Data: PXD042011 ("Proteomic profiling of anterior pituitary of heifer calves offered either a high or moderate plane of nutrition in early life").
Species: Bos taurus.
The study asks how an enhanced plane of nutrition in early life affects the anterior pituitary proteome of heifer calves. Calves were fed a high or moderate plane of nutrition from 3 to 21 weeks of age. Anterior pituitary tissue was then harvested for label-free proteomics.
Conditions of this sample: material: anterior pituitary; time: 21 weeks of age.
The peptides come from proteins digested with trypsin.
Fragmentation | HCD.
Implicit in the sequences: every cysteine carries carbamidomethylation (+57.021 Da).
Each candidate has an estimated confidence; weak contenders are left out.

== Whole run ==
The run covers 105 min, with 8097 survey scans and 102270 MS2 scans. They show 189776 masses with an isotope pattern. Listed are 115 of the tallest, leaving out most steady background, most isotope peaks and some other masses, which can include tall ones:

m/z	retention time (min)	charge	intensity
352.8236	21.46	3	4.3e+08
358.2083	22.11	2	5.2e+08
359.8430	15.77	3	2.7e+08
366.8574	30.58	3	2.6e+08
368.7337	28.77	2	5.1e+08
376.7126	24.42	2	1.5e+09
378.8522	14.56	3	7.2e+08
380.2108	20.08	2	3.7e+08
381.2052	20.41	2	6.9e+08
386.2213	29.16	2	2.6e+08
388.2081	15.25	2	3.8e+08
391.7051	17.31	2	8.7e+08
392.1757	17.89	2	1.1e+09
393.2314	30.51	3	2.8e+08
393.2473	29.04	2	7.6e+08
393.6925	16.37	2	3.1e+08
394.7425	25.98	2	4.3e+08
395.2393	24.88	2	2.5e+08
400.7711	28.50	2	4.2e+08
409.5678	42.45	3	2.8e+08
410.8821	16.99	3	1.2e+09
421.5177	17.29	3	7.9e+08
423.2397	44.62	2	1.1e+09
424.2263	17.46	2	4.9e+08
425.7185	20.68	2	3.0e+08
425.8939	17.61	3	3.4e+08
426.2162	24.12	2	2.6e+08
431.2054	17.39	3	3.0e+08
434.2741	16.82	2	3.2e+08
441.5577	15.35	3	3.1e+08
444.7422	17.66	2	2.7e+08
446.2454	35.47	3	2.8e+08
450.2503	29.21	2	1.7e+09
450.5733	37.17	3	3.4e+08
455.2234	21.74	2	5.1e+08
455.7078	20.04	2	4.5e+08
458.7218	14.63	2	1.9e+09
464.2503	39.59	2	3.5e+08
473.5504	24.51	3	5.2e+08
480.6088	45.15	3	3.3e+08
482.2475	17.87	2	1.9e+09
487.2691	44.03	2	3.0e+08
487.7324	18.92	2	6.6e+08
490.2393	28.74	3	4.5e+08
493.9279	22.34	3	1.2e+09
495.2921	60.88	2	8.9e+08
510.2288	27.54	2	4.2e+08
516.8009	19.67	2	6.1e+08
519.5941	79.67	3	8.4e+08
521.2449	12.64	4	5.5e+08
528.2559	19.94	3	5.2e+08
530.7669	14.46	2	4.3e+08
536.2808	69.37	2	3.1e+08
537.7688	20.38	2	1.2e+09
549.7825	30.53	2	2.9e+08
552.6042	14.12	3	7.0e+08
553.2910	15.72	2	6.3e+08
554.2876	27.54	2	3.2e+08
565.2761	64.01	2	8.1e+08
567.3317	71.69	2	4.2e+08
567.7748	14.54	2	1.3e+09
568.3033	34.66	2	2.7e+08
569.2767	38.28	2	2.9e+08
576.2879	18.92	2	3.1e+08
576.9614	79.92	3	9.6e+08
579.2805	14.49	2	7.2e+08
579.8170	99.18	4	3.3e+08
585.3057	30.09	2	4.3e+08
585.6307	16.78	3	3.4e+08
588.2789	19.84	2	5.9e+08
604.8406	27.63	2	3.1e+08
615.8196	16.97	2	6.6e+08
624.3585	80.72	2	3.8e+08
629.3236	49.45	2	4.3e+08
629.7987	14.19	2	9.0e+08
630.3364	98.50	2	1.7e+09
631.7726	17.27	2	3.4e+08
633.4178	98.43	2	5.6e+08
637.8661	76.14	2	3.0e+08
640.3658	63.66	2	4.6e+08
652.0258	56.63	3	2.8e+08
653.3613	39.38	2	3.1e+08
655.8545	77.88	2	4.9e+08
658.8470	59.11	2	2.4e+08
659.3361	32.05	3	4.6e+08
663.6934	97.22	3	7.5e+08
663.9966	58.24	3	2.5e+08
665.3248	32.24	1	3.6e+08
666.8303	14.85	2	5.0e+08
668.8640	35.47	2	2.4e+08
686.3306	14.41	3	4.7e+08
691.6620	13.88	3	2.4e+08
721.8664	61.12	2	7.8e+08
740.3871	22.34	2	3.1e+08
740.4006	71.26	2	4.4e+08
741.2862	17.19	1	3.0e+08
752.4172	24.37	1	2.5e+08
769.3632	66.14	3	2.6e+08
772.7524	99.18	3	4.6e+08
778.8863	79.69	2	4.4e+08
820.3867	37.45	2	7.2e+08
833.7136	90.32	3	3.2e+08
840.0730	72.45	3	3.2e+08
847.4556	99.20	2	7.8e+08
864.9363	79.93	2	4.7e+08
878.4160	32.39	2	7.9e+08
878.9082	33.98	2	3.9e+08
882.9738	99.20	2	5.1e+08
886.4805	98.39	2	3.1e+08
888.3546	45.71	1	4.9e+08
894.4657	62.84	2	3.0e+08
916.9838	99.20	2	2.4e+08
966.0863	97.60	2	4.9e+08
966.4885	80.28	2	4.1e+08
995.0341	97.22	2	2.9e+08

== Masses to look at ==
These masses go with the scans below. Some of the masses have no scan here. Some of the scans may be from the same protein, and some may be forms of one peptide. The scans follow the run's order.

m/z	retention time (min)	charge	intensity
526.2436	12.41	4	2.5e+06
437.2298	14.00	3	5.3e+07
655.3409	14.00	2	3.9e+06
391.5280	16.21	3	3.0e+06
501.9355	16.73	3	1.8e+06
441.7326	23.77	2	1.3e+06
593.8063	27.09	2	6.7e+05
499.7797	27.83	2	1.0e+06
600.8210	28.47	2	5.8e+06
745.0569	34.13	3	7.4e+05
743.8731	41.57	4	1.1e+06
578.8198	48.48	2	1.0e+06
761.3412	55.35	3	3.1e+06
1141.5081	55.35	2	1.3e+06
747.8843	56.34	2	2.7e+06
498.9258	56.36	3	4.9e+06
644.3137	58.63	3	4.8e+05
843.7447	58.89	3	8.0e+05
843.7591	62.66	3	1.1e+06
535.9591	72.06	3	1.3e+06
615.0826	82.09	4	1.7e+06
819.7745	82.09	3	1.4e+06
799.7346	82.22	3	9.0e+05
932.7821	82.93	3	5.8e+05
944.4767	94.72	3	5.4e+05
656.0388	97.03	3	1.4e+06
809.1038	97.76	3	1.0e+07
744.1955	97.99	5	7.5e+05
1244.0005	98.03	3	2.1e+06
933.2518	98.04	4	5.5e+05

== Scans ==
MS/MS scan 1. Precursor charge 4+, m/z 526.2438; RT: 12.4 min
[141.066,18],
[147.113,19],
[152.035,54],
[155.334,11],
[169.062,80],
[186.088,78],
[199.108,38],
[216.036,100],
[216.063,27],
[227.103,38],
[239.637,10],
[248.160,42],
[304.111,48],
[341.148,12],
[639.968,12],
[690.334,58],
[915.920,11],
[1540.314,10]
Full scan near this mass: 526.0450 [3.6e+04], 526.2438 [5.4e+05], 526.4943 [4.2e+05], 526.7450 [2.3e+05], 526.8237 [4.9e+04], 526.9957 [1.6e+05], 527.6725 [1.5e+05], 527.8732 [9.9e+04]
Peptide call: GQPENEEKEENKPSEETK
Confidence: 60%
Explained peaks: 147.113 (y1), 169.062 (b2-NH3), 186.088 (b2), 199.108 (int. PE-CO), 227.103 (int. PE), 248.160 (y2), 341.148 (int. PEN), 690.334 (y6)

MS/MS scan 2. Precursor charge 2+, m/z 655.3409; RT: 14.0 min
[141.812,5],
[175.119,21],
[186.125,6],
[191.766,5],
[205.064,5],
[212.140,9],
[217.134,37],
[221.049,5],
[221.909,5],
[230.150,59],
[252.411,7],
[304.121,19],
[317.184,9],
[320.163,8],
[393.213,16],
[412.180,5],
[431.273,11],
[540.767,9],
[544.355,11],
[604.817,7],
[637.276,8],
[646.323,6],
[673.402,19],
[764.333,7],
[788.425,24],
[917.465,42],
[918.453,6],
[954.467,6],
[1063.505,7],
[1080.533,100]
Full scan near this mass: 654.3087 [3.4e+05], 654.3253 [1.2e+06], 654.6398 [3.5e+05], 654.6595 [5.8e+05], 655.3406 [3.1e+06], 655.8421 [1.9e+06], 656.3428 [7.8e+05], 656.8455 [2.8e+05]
Peptide call: TKYEDEIQKR
Confidence: 99%
Explained peaks: 175.119 (y1), 212.140 (b2-H2O), 230.150 (b2), 393.213 (b3), 431.273 (y3), 540.767 (y8²⁺), 544.355 (y4), 604.817 (y9²⁺), 637.276 (b5), 673.402 (y5), 788.425 (y6), 917.465 (y7), 1063.505 (y8-NH3), 1080.533 (y8)

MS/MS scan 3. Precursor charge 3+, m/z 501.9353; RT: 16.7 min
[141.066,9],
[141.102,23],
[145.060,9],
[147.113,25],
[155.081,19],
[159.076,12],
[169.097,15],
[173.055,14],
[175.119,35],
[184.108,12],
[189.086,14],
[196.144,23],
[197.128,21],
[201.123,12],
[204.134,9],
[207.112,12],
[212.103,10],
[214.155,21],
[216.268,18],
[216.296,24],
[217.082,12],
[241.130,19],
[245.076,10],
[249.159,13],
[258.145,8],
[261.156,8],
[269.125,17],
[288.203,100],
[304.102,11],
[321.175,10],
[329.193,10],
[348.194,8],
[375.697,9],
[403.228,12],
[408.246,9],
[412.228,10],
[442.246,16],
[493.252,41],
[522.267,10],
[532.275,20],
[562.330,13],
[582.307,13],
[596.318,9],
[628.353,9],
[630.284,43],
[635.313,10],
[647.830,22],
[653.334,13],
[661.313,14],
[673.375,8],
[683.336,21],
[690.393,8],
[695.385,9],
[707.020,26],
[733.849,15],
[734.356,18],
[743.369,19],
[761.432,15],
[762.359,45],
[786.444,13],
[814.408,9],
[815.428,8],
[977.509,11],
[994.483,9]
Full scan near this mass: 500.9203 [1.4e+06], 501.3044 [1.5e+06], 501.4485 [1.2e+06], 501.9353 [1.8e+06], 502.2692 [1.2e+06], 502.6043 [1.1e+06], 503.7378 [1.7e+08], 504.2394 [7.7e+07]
Peptide call: TRNEELAQTWKK
Confidence: 99%
Explained peaks: 147.113 (y1), 241.130 (b2-NH3), 562.330 (y4), 630.284 (b5), 690.393 (y5), 743.369 (b6), 761.432 (y6), 814.408 (b7)

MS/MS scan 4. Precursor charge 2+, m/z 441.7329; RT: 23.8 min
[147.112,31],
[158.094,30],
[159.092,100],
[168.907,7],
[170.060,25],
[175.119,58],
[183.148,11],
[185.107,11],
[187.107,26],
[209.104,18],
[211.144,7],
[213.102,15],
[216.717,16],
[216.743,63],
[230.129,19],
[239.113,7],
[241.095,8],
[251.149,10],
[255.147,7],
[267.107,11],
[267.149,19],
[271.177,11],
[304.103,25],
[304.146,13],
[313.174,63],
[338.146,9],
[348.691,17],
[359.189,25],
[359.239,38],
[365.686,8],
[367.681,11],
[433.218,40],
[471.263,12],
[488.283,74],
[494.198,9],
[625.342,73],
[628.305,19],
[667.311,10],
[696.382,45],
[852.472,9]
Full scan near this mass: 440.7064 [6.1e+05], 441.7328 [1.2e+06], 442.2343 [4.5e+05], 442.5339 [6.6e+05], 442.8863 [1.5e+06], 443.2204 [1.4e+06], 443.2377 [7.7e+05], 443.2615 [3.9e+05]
Peptide call: no reliable match

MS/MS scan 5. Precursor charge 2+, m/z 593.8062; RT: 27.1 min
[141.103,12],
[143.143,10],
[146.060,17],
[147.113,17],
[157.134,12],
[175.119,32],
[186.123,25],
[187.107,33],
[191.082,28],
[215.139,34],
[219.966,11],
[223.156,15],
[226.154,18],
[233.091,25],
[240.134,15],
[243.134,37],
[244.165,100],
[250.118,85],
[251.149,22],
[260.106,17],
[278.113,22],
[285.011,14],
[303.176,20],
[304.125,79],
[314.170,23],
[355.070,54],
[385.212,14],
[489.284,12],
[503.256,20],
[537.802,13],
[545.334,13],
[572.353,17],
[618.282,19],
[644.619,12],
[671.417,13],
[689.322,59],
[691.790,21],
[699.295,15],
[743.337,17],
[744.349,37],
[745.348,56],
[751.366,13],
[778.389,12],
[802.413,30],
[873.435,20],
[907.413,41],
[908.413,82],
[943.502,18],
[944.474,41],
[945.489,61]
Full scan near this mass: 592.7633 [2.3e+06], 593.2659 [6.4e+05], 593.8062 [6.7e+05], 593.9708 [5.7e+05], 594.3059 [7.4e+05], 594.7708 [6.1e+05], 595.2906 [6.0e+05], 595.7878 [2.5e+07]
Peptide call: LEAAIADAEQR
Confidence: 99%
Explained peaks: 175.119 (y1), 215.139 (a2), 243.134 (b2), 303.176 (y2), 314.170 (b3), 385.212 (b4), 503.256 (y4), 618.282 (y5), 689.322 (y6), 802.413 (y7), 873.435 (y8), 944.474 (y9)

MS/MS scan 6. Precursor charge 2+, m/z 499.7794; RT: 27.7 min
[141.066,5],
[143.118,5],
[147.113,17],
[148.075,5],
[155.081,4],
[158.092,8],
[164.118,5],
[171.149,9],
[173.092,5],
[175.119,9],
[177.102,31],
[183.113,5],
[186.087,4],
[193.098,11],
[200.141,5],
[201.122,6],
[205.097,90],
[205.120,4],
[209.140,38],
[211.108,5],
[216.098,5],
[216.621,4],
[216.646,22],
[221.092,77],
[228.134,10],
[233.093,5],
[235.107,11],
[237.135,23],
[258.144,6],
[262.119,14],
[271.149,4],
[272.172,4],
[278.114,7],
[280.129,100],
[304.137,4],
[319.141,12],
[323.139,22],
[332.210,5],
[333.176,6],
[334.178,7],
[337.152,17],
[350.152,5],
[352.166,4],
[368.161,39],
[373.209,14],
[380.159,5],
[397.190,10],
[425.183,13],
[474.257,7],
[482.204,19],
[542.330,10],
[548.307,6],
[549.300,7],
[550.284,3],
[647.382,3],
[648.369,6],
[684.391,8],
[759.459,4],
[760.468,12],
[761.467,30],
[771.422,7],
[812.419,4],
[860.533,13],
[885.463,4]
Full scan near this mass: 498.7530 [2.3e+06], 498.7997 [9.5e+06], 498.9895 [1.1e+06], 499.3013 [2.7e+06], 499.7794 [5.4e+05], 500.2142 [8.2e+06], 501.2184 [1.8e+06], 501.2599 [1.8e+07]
Peptide call: LNSPLTPEK
Confidence: 90%
Explained peaks: 147.113 (y1), 200.141 (a2), 211.108 (b2-NH3), 228.134 (b2), 258.144 (y2-H2O), 373.209 (y3), 474.257 (y4), 684.391 (y6), 771.422 (y7), 885.463 (y8)

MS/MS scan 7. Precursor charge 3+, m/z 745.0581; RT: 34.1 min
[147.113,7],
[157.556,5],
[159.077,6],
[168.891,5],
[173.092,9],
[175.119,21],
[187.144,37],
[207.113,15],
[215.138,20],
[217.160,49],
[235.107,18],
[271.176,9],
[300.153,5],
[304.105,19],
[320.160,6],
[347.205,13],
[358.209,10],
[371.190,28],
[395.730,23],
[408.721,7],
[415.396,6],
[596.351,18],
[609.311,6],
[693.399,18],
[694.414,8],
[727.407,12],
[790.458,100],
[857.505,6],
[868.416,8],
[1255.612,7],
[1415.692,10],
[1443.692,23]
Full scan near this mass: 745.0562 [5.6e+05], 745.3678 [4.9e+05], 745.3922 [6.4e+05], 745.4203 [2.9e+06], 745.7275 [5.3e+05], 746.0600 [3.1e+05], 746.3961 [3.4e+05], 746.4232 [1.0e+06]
Peptide call: TLSSPSSRPSGEASVPPPPAVGR
Confidence: 90%
Explained peaks: 159.077 (int. AS), 175.119 (y1), 187.144 (a2), 215.138 (b2), 347.205 (y7²⁺), 371.190 (b4-H2O), 395.730 (y8²⁺), 408.721 (b8²⁺), 596.351 (y6), 693.399 (y7), 790.458 (y8), 1443.692 (b15)

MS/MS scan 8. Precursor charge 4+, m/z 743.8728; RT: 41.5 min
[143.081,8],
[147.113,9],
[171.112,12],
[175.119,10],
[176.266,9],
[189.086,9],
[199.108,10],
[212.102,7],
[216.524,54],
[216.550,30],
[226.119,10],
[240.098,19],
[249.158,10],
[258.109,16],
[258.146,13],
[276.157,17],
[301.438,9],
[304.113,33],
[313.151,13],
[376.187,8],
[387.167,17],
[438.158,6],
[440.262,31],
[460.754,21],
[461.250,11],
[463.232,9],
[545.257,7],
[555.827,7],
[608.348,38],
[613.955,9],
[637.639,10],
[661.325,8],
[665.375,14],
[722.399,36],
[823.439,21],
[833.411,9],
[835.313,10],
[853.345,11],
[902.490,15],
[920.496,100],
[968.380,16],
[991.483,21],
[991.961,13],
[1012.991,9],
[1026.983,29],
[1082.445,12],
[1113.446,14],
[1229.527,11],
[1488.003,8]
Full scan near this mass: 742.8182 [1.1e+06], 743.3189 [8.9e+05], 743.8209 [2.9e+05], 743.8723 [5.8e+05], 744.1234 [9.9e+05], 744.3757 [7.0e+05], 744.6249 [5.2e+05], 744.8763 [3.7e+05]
Peptide call: [+42.0106]-MQRPEAWPRPHPGEGAAAAPTGGPAPPAR
Confidence: 90%
Explained peaks: 143.081 (int. AA), 171.112 (int. PT-CO), 175.119 (y1), 199.108 (int. PT), 212.102 (int. GGP), 226.119 (int. GPA), 240.098 (int. EGA-H2O), 258.109 (int. EGA), 313.151 (int. PTGG), 387.167 (int. EAW), 440.262 (y4), 460.754 (y10²⁺), 608.348 (y6), 613.955 (b16³⁺), 637.639 (b17³⁺), 661.325 (b18³⁺), 665.375 (y7), 722.399 (y8), 823.439 (y9), 902.490 (y10-H2O), 920.496 (y10), 991.483 (b18²⁺), 1026.983 (b19²⁺)

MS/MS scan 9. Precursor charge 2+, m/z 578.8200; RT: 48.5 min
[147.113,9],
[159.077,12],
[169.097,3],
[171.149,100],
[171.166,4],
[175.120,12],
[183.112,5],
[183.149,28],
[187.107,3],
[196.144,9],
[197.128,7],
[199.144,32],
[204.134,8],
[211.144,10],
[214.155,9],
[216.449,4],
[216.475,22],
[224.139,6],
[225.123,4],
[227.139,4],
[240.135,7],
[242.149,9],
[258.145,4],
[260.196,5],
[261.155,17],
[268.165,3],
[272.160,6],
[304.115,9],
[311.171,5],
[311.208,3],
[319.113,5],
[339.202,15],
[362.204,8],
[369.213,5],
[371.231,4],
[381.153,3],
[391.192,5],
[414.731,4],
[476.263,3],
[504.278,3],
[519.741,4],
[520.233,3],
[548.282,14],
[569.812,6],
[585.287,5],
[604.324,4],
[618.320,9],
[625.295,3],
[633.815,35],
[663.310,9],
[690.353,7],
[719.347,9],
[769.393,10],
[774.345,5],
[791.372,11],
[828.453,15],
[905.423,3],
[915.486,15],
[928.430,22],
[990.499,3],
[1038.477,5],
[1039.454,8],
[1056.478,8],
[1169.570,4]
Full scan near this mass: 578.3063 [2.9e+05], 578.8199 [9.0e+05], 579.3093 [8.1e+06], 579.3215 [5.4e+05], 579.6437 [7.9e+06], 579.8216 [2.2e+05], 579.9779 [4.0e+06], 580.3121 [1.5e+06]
Peptide call: QLSPINLTDR
Confidence: 99%
Explained peaks: 175.120 (y1), 214.155 (a2), 224.139 (b2-H2O), 225.123 (b2-NH3), 242.149 (b2), 311.171 (b3-H2O), 391.192 (y3), 414.731 (y7²⁺), 504.278 (y4), 569.812 (p-H2O²⁺), 618.320 (y5), 828.453 (y7), 915.486 (y8)

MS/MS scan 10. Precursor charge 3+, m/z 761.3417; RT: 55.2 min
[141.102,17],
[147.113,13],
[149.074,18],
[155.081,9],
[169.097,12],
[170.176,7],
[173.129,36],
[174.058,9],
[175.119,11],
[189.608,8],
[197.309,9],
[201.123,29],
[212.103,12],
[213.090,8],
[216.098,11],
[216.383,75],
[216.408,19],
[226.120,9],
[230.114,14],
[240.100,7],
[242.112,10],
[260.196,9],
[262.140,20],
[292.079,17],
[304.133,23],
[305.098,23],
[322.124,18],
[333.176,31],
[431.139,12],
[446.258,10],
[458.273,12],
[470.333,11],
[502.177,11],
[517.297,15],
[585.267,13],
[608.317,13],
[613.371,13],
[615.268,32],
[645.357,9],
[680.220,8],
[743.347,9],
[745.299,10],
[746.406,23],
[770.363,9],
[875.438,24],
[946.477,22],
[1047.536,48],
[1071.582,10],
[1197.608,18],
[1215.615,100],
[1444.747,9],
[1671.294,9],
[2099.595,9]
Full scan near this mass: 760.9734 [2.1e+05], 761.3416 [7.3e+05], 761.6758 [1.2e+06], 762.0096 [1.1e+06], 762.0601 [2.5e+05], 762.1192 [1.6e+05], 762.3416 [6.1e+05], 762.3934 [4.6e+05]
Peptide call: [+42.0106]-MMCGGTSATQPATAETQAIADK
Confidence: 99%
Explained peaks: 141.102 (int. PA-CO), 147.113 (y1), 169.097 (int. PA), 174.058 (b1), 212.103 (int. TQ-H2O), 216.098 (int. GGT), 226.120 (int. QP), 230.114 (int. TQ), 262.140 (y2), 292.079 (int. MC), 305.098 (b2), 333.176 (y3), 446.258 (y4), 517.297 (y5), 608.317 (y12²⁺), 645.357 (y6), 680.220 (b6), 746.406 (y7), 875.438 (y8), 946.477 (y9), 1047.536 (y10), 1197.608 (y12-H2O), 1215.615 (y12), 1444.747 (y14)

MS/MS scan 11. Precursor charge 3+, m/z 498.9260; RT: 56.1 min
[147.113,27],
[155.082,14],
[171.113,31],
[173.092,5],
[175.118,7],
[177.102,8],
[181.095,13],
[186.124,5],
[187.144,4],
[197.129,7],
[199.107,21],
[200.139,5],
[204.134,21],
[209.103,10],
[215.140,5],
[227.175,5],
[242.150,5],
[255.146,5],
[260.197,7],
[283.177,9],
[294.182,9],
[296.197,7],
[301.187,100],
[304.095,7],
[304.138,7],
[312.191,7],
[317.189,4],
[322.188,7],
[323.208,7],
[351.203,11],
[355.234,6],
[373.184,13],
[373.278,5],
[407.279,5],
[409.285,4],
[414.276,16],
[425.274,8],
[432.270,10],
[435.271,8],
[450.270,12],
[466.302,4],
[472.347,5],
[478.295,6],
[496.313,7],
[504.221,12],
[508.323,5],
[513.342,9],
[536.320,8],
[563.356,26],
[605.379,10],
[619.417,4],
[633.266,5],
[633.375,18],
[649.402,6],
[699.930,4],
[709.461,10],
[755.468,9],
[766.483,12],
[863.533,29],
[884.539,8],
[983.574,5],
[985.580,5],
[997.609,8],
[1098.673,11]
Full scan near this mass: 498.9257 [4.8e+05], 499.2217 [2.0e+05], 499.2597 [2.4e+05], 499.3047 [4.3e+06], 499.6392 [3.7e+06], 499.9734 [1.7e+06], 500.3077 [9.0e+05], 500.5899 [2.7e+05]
Peptide call: RTDMENEFVIIK
Confidence: 90%
Explained peaks: 147.113 (y1), 187.144 (y3²⁺), 260.197 (y2), 373.184 (b3), 373.278 (y3), 472.347 (y4), 504.221 (b4), 619.417 (y5), 633.266 (b5)

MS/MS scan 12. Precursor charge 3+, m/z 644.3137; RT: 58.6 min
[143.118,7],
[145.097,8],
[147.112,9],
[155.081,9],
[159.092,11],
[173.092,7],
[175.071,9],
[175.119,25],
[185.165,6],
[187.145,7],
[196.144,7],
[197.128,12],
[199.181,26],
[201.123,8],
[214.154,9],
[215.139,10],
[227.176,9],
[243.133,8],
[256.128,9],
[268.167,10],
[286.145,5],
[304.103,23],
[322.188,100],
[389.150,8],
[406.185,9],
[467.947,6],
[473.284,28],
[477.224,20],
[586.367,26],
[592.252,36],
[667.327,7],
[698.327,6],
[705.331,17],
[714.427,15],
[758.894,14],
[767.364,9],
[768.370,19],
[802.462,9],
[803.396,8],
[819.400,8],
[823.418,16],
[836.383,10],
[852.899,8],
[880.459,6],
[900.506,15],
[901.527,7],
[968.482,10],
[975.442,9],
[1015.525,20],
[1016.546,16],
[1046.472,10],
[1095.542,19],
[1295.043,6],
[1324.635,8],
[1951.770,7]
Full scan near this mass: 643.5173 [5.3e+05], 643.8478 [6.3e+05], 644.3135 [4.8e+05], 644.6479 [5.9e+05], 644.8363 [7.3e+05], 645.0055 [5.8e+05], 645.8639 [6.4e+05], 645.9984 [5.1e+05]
Peptide call: LIGRPWNEEMLDAACR
Confidence: 90%
Explained peaks: 159.092 (W immonium), 175.119 (y1), 199.181 (a2), 227.176 (b2), 406.185 (y3), 477.224 (y4), 592.252 (y5), 705.331 (y6), 836.383 (y7), 852.899 (y14²⁺), 1095.542 (b9)

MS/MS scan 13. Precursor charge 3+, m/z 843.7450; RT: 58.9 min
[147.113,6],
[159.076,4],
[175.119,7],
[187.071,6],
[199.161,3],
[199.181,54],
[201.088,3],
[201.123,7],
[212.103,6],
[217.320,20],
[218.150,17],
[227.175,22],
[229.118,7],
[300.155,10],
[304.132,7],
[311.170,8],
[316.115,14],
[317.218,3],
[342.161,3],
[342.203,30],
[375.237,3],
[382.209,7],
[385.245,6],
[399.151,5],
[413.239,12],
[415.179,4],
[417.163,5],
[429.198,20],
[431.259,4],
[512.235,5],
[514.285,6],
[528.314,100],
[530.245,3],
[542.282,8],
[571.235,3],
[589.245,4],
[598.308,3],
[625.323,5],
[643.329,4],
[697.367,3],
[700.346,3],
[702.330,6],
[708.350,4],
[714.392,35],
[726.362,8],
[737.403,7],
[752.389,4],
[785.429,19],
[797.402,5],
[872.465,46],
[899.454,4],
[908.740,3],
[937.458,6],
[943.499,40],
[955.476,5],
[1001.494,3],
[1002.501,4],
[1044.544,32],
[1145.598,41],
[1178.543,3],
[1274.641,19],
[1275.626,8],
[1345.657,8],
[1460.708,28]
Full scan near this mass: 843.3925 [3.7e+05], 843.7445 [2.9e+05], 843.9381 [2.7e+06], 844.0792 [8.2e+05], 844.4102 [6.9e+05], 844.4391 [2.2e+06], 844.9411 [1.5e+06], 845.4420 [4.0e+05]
Peptide call: DLADLAAQEAEREGATEEAVRER
Confidence: 60%
Explained peaks: 175.119 (y1), 201.123 (a2), 229.118 (b2), 300.155 (b3), 415.179 (b4)

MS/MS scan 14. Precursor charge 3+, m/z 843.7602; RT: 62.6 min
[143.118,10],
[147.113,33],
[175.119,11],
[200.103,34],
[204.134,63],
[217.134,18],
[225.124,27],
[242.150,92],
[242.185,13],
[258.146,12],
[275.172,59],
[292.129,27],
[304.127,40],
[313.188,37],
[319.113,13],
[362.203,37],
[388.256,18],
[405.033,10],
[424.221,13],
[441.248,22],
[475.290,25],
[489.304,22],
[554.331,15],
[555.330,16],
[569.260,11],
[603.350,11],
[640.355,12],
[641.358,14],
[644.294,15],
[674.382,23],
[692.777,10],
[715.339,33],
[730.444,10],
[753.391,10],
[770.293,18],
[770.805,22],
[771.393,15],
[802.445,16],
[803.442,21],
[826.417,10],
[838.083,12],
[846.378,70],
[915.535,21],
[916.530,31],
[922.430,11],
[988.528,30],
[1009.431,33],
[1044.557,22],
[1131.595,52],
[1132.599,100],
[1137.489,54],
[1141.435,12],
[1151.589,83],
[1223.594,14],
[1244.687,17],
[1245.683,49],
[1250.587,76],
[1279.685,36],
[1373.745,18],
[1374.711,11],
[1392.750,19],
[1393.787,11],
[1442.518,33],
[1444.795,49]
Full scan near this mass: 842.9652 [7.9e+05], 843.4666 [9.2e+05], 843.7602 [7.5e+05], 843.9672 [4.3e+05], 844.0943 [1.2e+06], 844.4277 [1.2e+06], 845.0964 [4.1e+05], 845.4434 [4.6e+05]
Peptide call: SRAEAEAMYQIKYEELQTLAGK
Confidence: 99%
Explained peaks: 147.113 (y1), 204.134 (y2), 258.146 (y3-NH3), 275.172 (y3), 388.256 (y4), 489.304 (y5), 569.260 (b10²⁺), 640.355 (y11²⁺), 644.294 (b6), 715.339 (b7), 730.444 (y7), 838.083 (p-NH3³⁺), 846.378 (b8), 988.528 (y9), 1009.431 (b9), 1137.489 (b10), 1151.589 (y10), 1250.587 (b11), 1279.685 (y11), 1392.750 (y12)
Another precursor seems to contribute: LQAQLSELQAQLSQK/2 at m/z 842.97, with 242.150 (b2), 313.188 (b3), 362.203 (y3), 441.248 (b4), 475.290 (y4), 554.331 (b5), 603.350 (y5), 641.358 (b6), 674.382 (y6), 802.445 (y7), 1131.595 (y10), 1244.687 (y11)

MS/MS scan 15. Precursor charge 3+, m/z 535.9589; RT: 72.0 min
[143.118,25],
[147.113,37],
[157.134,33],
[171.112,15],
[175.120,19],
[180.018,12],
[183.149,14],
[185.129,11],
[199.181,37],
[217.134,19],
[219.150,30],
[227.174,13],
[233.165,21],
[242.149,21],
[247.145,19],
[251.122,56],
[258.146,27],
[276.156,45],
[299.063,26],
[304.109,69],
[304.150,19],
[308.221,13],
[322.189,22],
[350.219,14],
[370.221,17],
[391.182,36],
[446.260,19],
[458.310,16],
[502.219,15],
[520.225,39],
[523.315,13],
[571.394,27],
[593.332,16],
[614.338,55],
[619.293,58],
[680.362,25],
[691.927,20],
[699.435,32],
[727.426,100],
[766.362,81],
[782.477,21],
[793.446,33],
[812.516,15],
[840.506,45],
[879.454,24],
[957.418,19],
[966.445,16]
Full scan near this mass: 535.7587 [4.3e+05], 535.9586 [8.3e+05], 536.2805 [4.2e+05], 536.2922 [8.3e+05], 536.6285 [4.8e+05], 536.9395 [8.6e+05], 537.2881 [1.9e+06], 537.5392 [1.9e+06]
Peptide call: VNRPFLLFVEDEK
Confidence: 99%
Explained peaks: 147.113 (y1), 199.181 (int. LL-CO), 219.150 (int. FV-CO), 227.174 (int. LL), 247.145 (int. FV), 258.146 (y2-H2O), 276.156 (y2), 370.221 (b3), 391.182 (y3), 502.219 (y4-H2O), 520.225 (y4), 614.338 (b5), 619.293 (y5), 699.435 (a6), 727.426 (b6), 766.362 (y6), 812.516 (a7), 840.506 (b7), 879.454 (y7)

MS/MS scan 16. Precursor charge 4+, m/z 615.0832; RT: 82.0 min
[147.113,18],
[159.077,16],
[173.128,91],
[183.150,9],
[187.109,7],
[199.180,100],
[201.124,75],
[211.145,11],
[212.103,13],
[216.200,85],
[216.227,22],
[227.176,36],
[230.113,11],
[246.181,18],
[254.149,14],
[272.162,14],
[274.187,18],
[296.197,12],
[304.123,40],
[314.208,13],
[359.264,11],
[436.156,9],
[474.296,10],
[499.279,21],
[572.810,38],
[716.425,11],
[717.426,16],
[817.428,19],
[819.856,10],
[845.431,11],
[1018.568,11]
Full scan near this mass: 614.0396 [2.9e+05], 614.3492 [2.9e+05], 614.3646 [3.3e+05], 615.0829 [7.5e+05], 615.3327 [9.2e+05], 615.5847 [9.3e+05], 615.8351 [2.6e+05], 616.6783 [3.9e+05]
Peptide call: LLSLASALDDNKDGKVDIDDLVK
Confidence: 90%
Explained peaks: 147.113 (y1), 199.180 (a2), 212.103 (int. ASA-H2O), 227.176 (b2), 230.113 (int. ASA), 246.181 (y2), 254.149 (int. SLA-H2O), 272.162 (int. SLA), 296.197 (b3-H2O), 314.208 (b3), 359.264 (y3), 474.296 (y4), 817.428 (y7)

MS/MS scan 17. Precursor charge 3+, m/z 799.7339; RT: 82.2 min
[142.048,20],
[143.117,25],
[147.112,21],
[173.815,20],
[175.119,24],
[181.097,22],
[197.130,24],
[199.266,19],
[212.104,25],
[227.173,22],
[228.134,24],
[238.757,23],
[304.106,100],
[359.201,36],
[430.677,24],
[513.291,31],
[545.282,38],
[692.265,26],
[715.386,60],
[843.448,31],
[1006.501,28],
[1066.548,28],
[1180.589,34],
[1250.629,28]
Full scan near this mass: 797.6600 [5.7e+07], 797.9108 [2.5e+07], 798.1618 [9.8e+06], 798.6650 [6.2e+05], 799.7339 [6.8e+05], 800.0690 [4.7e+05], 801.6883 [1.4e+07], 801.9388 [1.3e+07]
Peptide call: GIWRPPMIDNPNYQGIWSPR
Confidence: 90%
Explained peaks: 143.117 (a2), 175.119 (y1), 212.104 (int. NP), 359.201 (y3), 513.291 (b4), 545.282 (y4), 715.386 (y6), 843.448 (y7), 1006.501 (y8), 1066.548 (b9), 1180.589 (b10)

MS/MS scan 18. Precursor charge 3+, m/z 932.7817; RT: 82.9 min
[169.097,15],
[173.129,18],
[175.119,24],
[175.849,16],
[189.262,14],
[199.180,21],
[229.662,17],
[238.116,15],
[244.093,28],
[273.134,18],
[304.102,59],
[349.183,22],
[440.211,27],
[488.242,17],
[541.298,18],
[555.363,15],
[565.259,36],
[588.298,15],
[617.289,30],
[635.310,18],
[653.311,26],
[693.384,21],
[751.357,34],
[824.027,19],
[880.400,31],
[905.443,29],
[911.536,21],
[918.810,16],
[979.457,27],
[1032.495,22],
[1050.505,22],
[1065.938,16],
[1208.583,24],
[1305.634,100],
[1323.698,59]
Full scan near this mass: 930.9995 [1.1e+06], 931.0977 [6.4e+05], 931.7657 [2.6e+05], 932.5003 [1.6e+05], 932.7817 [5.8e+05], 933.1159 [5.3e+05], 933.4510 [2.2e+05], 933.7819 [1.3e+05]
Peptide call: TSGELFAQAPVDQFPGTAVESVTDSSR
Confidence: 90%
Explained peaks: 169.097 (int. AP), 175.119 (y1), 244.093 (int. DQ), 349.183 (y3), 488.242 (b5), 565.259 (y5), 617.289 (b6-H2O), 635.310 (b6), 653.311 (y13²⁺), 751.357 (y7), 880.400 (y8), 905.443 (b9), 979.457 (y9), 1032.495 (y10-H2O), 1050.505 (y10), 1208.583 (y12), 1305.634 (y13)

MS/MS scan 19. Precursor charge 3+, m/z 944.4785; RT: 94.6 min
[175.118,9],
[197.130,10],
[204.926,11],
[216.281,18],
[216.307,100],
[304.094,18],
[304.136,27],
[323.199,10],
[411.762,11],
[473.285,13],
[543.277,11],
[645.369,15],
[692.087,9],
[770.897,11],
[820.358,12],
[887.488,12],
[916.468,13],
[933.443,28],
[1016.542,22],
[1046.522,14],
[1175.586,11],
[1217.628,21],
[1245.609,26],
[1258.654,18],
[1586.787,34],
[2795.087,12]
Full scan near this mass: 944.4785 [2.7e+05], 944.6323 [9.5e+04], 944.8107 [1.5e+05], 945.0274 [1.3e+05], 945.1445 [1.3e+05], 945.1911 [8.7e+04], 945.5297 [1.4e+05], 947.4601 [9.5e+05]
Peptide call: RGDESQFLLQAPGSSELEELTAQVAR
Confidence: 90%
Explained peaks: 175.118 (y1), 473.285 (y4), 645.369 (y6), 820.358 (b7), 887.488 (y8), 933.443 (b8), 1016.542 (y9), 1046.522 (b9), 1217.628 (a11), 1245.609 (b11), 1258.654 (y11), 1586.787 (y15)

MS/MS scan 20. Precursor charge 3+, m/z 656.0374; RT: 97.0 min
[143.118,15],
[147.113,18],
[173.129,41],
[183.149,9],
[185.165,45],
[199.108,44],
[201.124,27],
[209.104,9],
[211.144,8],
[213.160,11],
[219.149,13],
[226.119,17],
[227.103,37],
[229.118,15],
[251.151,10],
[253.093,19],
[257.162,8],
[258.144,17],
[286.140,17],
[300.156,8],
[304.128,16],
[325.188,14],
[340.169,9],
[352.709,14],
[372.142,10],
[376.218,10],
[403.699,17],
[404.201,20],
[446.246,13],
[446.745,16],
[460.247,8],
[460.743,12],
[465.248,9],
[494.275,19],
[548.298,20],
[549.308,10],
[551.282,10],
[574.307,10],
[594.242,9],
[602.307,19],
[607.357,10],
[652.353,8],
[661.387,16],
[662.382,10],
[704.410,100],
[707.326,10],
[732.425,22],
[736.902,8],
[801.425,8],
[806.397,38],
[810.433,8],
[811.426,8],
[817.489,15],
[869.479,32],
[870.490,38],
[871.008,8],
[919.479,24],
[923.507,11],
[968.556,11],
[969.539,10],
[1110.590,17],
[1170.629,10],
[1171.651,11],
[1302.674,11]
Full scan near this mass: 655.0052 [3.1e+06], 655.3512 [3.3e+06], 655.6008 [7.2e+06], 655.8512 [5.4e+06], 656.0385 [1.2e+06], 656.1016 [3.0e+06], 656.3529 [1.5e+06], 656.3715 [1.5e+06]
Peptide call: PEPQVKLEDILPLAFTR
Confidence: 90%
Explained peaks: 199.108 (a2), 227.103 (b2), 325.188 (int. PQV), 352.709 (y6²⁺), 494.275 (y4), 551.282 (b5), 607.357 (y5), 704.410 (y6), 817.489 (y7)

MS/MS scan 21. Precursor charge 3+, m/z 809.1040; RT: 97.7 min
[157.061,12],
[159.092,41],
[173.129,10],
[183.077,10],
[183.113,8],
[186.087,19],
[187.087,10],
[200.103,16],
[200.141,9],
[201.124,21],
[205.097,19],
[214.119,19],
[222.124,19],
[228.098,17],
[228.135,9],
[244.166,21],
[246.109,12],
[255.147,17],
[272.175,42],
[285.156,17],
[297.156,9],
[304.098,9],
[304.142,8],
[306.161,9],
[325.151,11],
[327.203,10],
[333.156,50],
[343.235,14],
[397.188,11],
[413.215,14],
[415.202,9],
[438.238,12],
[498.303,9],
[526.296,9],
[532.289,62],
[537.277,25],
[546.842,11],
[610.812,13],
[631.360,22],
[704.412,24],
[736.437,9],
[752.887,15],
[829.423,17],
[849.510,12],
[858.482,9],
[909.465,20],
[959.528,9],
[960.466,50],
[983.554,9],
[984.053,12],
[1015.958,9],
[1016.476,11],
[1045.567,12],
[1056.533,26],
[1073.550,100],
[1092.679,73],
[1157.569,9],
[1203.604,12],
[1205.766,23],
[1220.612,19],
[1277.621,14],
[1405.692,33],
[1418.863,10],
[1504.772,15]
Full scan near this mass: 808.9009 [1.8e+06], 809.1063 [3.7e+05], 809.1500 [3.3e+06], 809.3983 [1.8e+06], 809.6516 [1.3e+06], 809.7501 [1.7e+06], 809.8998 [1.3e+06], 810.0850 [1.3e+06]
Peptide call: SSAVDPEPQVKLEDILPLAFTR
Confidence: 60%
Explained peaks: 157.061 (b2-H2O), 228.098 (b3-H2O), 246.109 (b3), 704.412 (y6), 983.554 (y17²⁺), 984.053 (y17²⁺ M+1)

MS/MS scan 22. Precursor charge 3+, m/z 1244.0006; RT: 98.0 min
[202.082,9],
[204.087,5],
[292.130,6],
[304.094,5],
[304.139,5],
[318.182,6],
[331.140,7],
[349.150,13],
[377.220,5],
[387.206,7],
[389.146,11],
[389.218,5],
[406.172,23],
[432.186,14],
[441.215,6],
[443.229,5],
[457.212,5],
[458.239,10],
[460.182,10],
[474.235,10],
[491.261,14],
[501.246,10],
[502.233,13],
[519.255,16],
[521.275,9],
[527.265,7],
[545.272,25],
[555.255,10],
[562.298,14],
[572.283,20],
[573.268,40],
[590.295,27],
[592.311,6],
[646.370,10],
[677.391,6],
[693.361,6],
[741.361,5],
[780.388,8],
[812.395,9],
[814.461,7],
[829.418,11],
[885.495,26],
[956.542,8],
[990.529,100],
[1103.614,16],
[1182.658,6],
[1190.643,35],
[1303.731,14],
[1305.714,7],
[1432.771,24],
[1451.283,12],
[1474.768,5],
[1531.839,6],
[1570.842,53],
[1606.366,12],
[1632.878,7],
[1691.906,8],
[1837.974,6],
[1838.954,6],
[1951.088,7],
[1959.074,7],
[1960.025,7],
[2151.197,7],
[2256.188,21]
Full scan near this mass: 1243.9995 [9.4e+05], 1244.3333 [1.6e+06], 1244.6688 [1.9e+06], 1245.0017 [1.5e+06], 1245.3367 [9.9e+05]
Peptide call: NSFGLAPAAPLQVHAPLSPTQTVEISLPLSTAGSVMK
Confidence: 99%
Explained peaks: 202.082 (b2), 292.130 (int. SFG), 318.182 (int. FGL), 331.140 (b3-H2O), 349.150 (b3), 377.220 (y3), 389.146 (b4-NH3), 389.218 (int. FGLA), 406.172 (b4), 491.261 (a5), 501.246 (b5-H2O), 502.233 (b5-NH3), 519.255 (b5), 521.275 (y5), 562.298 (a6), 572.283 (b6-H2O), 573.268 (b6-NH3), 590.295 (b6), 592.311 (y6), 646.370 (int. PLQVHA), 693.361 (y7), 741.361 (b8-NH3), 780.388 (y8), 812.395 (b9-NH3), 829.418 (b9), 990.529 (y10), 1103.614 (y11), 1190.643 (y12), 1303.731 (y13), 1432.771 (y14), 1451.283 (y28²⁺), 1474.768 (b15), 1531.839 (y15), 1570.842 (y31²⁺), 1606.366 (y32²⁺), 1632.878 (y16), 2256.188 (y22)

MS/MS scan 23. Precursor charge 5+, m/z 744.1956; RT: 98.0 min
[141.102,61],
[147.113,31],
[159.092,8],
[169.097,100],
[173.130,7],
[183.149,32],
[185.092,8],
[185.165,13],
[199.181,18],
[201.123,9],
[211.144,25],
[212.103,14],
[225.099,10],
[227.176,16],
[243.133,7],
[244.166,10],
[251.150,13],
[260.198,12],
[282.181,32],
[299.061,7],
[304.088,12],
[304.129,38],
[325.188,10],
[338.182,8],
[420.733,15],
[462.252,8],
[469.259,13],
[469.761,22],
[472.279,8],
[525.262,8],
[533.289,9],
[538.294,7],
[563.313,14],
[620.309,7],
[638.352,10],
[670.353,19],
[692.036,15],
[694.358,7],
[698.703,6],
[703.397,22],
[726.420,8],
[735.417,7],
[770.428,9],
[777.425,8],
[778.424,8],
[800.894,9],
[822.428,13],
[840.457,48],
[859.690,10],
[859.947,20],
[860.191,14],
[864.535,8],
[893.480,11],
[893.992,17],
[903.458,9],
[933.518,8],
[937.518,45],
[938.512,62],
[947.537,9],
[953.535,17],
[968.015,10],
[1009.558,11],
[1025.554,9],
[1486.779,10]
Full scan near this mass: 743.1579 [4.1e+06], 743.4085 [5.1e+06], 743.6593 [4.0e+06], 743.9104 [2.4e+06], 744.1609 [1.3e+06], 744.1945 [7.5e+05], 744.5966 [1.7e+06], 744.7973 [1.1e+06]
Peptide call: APLPNLEALHQAEIELSEHALTVDTAIHTDNLLK
Confidence: 90%
Explained peaks: 141.102 (a2), 147.113 (y1), 169.097 (b2), 244.166 (y4²⁺), 260.198 (y2), 282.181 (b3), 325.188 (int. LPN), 420.733 (y7²⁺), 563.313 (y10²⁺), 638.352 (int. PNLEAL), 670.353 (y12²⁺), 703.397 (y6), 777.425 (y14²⁺), 778.424 (y21³⁺), 840.457 (y7), 953.535 (y8)

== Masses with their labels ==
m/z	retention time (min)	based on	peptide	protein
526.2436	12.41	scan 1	GQPENEEKEENKPSEETK (uncertain)	HP1BP3, if the peptide is right
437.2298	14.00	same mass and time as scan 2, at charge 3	TKYEDEIQKR	KRT8 (or a close relative)
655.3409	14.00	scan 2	TKYEDEIQKR	KRT8 (or a close relative)
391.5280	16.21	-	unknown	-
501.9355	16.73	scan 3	TRNEELAQTWKK	NPLOC4
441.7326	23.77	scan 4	unknown	-
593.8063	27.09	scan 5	LEAAIADAEQR	KRT8 (or a close relative)
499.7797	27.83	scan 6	LNSPLTPEK	AOX1
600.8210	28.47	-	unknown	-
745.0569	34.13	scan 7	TLSSPSSRPSGEASVPPPPAVGR	ATXN2L
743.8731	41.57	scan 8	[+42.0106]-MQRPEAWPRPHPGEGAAAAPTGGPAPPAR	COPZ2
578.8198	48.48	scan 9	QLSPINLTDR	RTCA
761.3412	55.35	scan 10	[+42.0106]-MMCGGTSATQPATAETQAIADK	CSTB
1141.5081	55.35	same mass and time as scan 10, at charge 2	[+42.0106]-MMCGGTSATQPATAETQAIADK	CSTB
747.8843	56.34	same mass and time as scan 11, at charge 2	RTDMENEFVIIK	KRT8 (or a close relative)
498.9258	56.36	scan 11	RTDMENEFVIIK	KRT8 (or a close relative)
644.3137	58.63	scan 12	LIGRPWNEEMLDAACR	AOX1
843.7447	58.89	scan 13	DLADLAAQEAEREGATEEAVRER (uncertain)	MRI1, if the peptide is right
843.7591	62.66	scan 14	SRAEAEAMYQIKYEELQTLAGK	KRT8 (or a close relative)
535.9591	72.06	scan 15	VNRPFLLFVEDEK	Uterine milk protein (P46201)
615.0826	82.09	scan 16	LLSLASALDDNKDGKVDIDDLVK	LETM1
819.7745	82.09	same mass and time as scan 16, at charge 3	LLSLASALDDNKDGKVDIDDLVK	LETM1
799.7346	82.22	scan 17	GIWRPPMIDNPNYQGIWSPR	CLGN
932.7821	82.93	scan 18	TSGELFAQAPVDQFPGTAVESVTDSSR	NECAP2
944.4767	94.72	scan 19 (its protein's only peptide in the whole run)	RGDESQFLLQAPGSSELEELTAQVAR	CFAP298 (rests on one peptide)
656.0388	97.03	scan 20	PEPQVKLEDILPLAFTR	HP1BP3
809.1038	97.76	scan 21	SSAVDPEPQVKLEDILPLAFTR (uncertain)	HP1BP3, if the peptide is right
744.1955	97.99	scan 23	APLPNLEALHQAEIELSEHALTVDTAIHTDNLLK	Uterine milk protein (P46201)
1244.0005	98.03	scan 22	NSFGLAPAAPLQVHAPLSPTQTVEISLPLSTAGSVMK	AP1B1
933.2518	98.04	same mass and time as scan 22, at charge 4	NSFGLAPAAPLQVHAPLSPTQTVEISLPLSTAGSVMK	AP1B1

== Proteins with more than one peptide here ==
- Scans 2, 5, 11 and 14: 4 peptides of Keratin, type II cytoskeletal 8 (KRT8, P05786). These scans cover residues 184-204, 281-302 and 338-348 of its 478 residues. 1 of the peptides could also come from a close relative.
- Scans 6 and 12: 2 peptides of Aldehyde oxidase 1 (AOX1, P48034). These scans cover residues 480-495 and 1303-1311 of its 1339 residues.
- Scans 15 and 23: 2 peptides of Uterine milk protein (P46201). These scans cover residues 345-378 and 431-443 of its 459 residues.